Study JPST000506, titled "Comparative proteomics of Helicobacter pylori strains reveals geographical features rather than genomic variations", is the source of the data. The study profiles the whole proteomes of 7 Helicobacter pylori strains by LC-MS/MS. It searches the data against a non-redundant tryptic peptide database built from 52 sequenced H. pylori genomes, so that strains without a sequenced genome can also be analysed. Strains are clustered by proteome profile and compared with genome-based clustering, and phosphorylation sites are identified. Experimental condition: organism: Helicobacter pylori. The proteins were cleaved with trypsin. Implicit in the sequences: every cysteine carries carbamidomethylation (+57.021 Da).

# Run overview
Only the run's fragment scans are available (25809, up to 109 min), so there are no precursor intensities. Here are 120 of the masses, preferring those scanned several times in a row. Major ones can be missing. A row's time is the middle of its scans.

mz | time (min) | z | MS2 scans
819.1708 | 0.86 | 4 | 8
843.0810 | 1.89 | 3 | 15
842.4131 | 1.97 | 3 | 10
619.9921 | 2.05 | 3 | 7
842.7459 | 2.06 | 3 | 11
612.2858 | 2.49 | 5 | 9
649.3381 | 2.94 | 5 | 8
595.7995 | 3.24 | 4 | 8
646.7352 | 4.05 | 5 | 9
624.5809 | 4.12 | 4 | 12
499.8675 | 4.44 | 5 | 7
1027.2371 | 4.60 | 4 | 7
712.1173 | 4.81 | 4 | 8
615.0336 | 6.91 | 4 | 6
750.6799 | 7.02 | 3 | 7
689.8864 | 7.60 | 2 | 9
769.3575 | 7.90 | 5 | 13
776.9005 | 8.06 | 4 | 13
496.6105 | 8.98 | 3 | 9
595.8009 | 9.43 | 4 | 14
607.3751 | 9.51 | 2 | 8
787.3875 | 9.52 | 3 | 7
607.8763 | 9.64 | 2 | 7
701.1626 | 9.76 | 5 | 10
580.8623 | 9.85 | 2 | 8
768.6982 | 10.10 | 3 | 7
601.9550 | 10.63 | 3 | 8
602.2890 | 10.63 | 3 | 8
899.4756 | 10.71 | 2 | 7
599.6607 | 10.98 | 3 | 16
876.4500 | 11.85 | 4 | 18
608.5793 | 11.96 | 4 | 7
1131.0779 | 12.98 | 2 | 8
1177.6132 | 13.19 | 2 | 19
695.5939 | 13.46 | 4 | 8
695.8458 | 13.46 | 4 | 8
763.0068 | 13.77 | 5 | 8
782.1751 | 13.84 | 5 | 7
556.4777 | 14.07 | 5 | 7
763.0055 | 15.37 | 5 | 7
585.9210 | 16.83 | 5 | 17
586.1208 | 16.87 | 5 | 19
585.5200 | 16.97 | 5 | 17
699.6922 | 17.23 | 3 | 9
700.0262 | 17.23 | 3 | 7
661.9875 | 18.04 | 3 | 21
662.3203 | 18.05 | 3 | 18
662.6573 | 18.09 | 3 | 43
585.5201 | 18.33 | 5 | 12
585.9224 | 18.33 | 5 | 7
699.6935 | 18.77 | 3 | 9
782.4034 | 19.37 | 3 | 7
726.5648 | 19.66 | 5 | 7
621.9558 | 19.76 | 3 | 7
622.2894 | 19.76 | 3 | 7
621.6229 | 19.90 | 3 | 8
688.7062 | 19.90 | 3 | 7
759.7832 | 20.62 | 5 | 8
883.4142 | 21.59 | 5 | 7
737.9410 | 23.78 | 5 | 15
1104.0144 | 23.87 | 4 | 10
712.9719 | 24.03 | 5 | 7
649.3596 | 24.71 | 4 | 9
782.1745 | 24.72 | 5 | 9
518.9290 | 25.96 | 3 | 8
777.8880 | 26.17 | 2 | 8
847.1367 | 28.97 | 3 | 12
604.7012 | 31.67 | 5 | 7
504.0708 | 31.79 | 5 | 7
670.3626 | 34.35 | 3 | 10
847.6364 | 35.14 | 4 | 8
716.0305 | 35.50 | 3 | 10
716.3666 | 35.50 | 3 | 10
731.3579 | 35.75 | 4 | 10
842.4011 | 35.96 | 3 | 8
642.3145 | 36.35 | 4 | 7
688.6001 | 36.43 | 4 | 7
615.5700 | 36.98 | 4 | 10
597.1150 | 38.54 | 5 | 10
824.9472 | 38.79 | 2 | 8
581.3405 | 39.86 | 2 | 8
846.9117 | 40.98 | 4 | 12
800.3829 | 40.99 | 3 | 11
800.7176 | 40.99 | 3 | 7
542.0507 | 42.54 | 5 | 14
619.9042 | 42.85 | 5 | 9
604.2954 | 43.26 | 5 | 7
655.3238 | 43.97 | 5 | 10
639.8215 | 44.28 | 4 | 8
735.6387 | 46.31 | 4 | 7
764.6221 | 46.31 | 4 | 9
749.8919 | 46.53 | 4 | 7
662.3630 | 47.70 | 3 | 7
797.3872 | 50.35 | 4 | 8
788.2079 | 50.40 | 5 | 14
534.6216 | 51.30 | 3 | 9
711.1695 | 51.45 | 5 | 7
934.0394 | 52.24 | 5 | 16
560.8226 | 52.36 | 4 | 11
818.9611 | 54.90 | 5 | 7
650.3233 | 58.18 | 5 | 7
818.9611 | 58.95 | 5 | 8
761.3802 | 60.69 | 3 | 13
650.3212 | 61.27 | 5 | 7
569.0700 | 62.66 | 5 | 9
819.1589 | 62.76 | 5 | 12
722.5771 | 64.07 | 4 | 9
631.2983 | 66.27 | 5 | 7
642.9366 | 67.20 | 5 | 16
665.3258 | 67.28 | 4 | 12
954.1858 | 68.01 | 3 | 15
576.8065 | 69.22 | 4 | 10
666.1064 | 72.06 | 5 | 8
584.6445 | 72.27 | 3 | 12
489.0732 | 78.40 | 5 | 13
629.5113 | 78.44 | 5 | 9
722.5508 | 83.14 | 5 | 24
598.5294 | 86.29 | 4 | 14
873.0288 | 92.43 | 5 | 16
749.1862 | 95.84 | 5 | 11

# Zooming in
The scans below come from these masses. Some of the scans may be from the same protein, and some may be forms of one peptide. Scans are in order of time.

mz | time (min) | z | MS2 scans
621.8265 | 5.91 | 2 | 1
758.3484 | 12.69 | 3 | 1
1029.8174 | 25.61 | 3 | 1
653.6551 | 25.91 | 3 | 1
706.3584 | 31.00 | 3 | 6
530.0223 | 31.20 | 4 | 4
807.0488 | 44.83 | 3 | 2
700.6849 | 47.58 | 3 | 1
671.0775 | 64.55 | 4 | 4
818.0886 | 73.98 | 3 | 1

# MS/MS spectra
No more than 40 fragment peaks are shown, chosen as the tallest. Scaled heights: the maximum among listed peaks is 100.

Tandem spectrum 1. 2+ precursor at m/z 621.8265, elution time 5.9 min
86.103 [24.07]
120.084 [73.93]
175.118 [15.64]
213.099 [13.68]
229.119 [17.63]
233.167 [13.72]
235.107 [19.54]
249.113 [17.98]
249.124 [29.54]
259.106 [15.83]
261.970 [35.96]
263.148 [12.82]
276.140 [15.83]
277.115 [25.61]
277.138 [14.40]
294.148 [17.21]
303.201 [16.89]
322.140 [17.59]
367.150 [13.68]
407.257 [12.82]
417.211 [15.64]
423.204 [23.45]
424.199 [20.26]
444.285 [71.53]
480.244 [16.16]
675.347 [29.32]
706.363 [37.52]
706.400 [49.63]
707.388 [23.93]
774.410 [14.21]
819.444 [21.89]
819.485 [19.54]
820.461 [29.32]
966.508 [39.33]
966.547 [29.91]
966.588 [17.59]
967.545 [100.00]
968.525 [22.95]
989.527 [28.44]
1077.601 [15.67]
Best candidate: FQFLFNTGLR - 0.75
Assigned peaks:
967.545	y8
820.461	y7
707.388	y6
423.204	b3
259.106	b2-NH3
1077.601	y9-H2O
175.118	y1

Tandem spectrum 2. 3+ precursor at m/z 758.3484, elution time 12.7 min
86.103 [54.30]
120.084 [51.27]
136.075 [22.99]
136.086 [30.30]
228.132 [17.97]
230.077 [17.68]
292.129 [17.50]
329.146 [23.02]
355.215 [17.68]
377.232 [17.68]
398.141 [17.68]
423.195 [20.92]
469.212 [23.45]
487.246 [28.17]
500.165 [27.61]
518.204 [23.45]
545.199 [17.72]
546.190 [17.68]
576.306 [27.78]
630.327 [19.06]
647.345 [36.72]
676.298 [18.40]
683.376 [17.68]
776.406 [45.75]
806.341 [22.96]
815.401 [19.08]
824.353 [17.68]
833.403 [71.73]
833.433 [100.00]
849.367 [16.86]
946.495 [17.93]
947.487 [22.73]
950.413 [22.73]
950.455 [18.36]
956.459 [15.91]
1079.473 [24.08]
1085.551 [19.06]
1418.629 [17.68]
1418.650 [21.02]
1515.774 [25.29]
Best candidate: ENDGVFMSVGYQIGEAAQMVK - 0.90
Assigned peaks:
833.433	y8
776.406	y7
647.345	y6
576.306	y5
136.075	immonium Y
815.401	y8-H2O
630.327	y6-NH3
946.495	y9

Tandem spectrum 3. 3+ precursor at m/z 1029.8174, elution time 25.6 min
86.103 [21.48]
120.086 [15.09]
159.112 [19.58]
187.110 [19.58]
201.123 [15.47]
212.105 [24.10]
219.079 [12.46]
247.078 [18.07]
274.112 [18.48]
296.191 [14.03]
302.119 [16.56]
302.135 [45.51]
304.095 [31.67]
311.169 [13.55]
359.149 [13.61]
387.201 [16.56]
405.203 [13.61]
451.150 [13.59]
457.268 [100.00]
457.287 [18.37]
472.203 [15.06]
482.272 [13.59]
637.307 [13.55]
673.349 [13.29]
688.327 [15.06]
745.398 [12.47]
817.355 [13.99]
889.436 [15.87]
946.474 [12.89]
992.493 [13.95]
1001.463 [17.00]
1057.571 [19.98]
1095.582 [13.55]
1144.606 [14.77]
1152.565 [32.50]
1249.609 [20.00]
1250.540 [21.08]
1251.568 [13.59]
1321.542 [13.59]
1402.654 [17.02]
Best candidate: SVDMGFFS(fo)GIQLAGETFQSTLRDDPNVK - 0.35
Assigned peaks:
457.268	y4
302.135	b3
1152.565	y21^2+
304.095	internal DMG
1249.609	b23-H2O^2+
1057.571	y9
159.112	a2
187.110	b2
889.436	y16^2+
1144.606	y10

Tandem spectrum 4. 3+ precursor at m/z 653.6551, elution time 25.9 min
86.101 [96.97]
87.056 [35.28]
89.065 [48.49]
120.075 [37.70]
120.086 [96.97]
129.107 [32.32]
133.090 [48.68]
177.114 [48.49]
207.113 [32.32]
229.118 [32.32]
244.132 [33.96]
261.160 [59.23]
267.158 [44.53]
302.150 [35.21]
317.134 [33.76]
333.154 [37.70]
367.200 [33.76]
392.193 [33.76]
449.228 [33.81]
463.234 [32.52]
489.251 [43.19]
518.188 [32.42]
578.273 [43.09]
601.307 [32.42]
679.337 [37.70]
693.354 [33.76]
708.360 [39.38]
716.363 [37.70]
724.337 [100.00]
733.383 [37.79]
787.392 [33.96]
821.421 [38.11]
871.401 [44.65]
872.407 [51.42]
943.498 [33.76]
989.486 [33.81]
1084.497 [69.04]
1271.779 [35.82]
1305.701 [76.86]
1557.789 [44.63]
Best candidate: QLTYLNAANVFFNAMNK - 0.99
Assigned peaks:
724.337	y6
1084.497	y9
261.160	y2
871.401	y7
578.273	y10^2+
733.383	b6
333.154	internal FNA
716.363	b6-NH3
87.056	immonium N
244.132	y2-NH3
787.392	b7-NH3
989.486	b9
392.193	y3
463.234	y4

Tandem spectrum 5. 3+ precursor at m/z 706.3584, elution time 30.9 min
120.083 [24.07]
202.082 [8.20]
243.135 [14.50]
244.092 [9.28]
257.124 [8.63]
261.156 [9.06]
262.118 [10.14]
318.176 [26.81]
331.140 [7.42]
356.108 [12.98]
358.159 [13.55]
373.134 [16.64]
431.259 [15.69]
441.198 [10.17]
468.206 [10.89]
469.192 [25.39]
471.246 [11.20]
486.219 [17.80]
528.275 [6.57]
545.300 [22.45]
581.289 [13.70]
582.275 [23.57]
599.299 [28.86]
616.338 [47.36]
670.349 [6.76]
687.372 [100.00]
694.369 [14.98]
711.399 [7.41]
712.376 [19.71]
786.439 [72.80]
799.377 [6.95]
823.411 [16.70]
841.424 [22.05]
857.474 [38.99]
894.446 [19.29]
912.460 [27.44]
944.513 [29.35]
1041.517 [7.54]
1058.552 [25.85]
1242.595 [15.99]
Best candidate: QDELLLEAFNSAVAANIGNK - 0.99
Assigned peaks:
687.372	y7
786.439	y8
616.338	y6
857.474	y9
944.513	y10
599.299	b5
912.460	b8
318.176	y3
1058.552	y11
469.192	b4-NH3
120.083	immonium F
582.275	b5-NH3
545.300	y5
841.424	b7
712.376	b6
894.446	b8-H2O
486.219	b4
823.411	b7-H2O
373.134	b3
1242.595	b11-H2O
431.259	y4
694.369	b6-H2O
243.135	internal EL
581.289	b5-H2O
358.159	internal DEL
356.108	b3-NH3
468.206	b4-H2O
262.118	internal FN
244.092	b2
261.156	y2
257.124	internal AAN
202.082	internal NS
1041.517	b9-H2O
670.349	y7-NH3
528.275	y5-NH3

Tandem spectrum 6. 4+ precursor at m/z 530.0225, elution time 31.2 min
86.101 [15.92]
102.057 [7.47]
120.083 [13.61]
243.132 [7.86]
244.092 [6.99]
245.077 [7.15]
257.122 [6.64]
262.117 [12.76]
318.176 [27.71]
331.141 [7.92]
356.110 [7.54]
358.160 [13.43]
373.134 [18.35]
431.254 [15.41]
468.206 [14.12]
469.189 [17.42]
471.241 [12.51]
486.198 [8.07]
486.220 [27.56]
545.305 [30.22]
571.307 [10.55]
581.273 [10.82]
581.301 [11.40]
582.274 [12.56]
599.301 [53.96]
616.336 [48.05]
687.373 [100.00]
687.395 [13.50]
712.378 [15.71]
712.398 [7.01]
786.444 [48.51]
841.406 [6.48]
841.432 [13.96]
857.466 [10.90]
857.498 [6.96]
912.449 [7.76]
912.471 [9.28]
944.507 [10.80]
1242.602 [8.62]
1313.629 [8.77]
Same neutral mass as scan 5, at another charge and at about the same time. The peaks in common include scan 5's b8, y3, y4, y5, y6, y7, y8 and y10.
Best candidate: QDELLLEAFNSAVAANIGNK - 0.99
Assigned peaks:
687.373	y7
599.301	b5
786.444	y8
616.336	y6
545.305	y5
318.176	y3
486.220	b4
373.134	b3
469.189	b4-NH3
712.378	b6
431.254	y4
468.206	b4-H2O
841.432	b7
120.083	immonium F
358.160	internal DEL
262.117	internal FN
582.274	b5-NH3
471.241	internal DELL
581.301	b5-H2O
944.507	y10
571.307	a5
912.471	b8
1313.629	b12-H2O
1242.602	b11-H2O
243.132	internal EL
356.110	b3-NH3
245.077	internal DE
244.092	b2
857.498	y9
257.122	internal AAN

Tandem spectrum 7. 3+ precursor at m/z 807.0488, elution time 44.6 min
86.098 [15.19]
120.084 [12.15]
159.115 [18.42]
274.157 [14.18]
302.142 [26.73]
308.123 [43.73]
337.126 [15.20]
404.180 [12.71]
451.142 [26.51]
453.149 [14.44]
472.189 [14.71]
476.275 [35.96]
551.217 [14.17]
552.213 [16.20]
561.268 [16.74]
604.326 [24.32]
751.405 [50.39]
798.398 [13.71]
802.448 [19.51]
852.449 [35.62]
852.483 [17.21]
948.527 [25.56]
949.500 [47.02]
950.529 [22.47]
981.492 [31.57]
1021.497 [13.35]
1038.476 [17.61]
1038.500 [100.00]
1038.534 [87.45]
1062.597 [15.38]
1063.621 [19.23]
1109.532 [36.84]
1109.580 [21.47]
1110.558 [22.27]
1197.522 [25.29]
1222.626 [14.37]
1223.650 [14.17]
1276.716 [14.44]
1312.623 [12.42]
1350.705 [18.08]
Best candidate: SVDMGFFS(fo)GIQLAGETFQSTLR - 0.20; alternatively S(fo)VDMGFFSGIQLAGETFQSTLR - 0.15
The doubt is over which residue is modified.
Assigned peaks, assuming the first:
1038.534	y9
751.405	y6
476.275	y4
852.449	y7
981.492	y8
1197.522	b11
604.326	y5
1109.580	y10
159.115	a2
1350.705	y12
86.098	immonium L/I
472.189	b5-H2O
1222.626	y11
1021.497	y9-NH3

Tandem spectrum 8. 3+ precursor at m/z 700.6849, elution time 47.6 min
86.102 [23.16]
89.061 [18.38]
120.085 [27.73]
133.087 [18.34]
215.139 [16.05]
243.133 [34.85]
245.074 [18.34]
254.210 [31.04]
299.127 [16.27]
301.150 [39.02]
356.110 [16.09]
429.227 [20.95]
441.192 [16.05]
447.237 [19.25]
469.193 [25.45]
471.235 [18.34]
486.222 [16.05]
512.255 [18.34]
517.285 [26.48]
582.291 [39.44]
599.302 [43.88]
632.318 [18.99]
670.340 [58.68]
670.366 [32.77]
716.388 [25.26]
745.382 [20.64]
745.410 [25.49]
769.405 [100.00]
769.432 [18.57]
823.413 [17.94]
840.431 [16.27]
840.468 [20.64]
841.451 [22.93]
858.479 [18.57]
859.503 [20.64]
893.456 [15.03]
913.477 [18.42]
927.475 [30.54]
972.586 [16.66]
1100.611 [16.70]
Best candidate: QDELLLEAFNSAVAANIGN(-nh3)K - 0.35
Assigned peaks:
670.340	y7
599.302	b5
582.291	y6-NH3
301.150	y3
927.475	y10
469.193	b4-NH3
840.468	y9
769.432	y8
512.255	y11-H2O^2+
823.413	b7-H2O
356.110	b3-NH3
486.222	b4

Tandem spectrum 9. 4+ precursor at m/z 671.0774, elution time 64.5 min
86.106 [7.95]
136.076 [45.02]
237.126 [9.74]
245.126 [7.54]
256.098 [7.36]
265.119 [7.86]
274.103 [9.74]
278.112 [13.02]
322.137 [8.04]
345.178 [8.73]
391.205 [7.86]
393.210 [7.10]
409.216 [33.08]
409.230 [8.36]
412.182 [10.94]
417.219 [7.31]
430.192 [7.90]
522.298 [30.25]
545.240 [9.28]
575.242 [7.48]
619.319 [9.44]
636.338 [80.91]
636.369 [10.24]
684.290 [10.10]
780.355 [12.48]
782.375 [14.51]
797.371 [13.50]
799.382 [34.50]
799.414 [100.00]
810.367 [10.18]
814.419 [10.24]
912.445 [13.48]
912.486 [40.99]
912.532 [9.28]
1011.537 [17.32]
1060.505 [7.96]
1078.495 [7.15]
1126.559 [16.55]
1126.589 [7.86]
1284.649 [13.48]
Best candidate: STQNNVGLYTYGVGTDVLYNIFSR - 0.90
Assigned peaks:
799.414	y6
636.338	y5
136.076	immonium Y
912.486	y7
409.216	y3
522.298	y4
1011.537	y8
782.375	y6-NH3
797.371	b8-NH3
1284.649	y11
278.112	internal YN
814.419	b8
684.290	b7-NH3
274.103	internal GTD
619.319	y5-NH3
545.240	b5
322.137	internal TYG
1060.505	b10-H2O
265.119	internal YT
391.205	y3-H2O
1126.589	y9
245.126	y2-NH3
1078.495	b10

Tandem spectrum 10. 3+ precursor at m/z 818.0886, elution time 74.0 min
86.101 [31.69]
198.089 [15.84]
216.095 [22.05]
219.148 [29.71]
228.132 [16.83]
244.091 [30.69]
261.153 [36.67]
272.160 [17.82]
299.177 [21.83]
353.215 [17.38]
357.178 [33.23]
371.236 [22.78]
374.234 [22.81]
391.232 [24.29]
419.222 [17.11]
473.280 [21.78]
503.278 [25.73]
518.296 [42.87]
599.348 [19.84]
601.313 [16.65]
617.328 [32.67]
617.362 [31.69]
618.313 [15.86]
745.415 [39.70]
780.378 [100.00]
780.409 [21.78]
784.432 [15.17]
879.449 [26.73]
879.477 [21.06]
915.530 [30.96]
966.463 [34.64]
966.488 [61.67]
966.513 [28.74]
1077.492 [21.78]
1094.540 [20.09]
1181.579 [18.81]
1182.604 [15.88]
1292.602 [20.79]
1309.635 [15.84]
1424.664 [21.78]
Best candidate: VFTGLVQGIIDQSQSVYNELNK - 0.99
Assigned peaks:
780.378	y6
966.488	y8
518.296	b5
745.415	b7
261.153	y2
617.328	y5
617.362	b6
915.530	b9
244.091	internal DQ
219.148	a2
879.449	y7
503.278	y4
374.234	y3
216.095	internal QS
1424.664	y12
1292.602	y11-NH3
1094.540	y9
599.348	b6-H2O
1181.579	y10
272.160	internal TGL
228.132	internal VQ
1309.635	y11
784.432	b8-H2O

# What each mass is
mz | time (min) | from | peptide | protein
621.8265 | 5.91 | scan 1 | FQFLFNTGLR (uncertain) | Outer membrane protein (A0A438PSY1), if the peptide is right
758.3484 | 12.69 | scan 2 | ENDGVFMSVGYQIGEAAQMVK | Outer membrane protein (A0A438PSY1)
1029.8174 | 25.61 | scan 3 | SVDMGFFS(fo)GIQLAGETFQSTLRDDPNVK (only a guess) | alpA, if the peptide is right
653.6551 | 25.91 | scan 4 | QLTYLNAANVFFNAMNK | alpA
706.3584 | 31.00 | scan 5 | QDELLLEAFNSAVAANIGNK | alpA
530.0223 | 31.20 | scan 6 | QDELLLEAFNSAVAANIGNK | alpA
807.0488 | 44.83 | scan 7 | SVDMGFFS(fo)GIQLAGETFQSTLR (only a guess) | alpA, if the peptide is right
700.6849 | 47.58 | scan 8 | QDELLLEAFNSAVAANIGN(-nh3)K (only a guess) | alpA, if the peptide is right
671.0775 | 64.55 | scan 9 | STQNNVGLYTYGVGTDVLYNIFSR | alpA
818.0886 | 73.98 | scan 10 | VFTGLVQGIIDQSQSVYNELNK | a variant or close relative of alpA

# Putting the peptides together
- Scans 4, 5, 6, 9 and 10: 4 peptides of Adhesin (alpA, A0PAQ8) or of its close relatives. Scans 3, 7 and 8 may belong here too.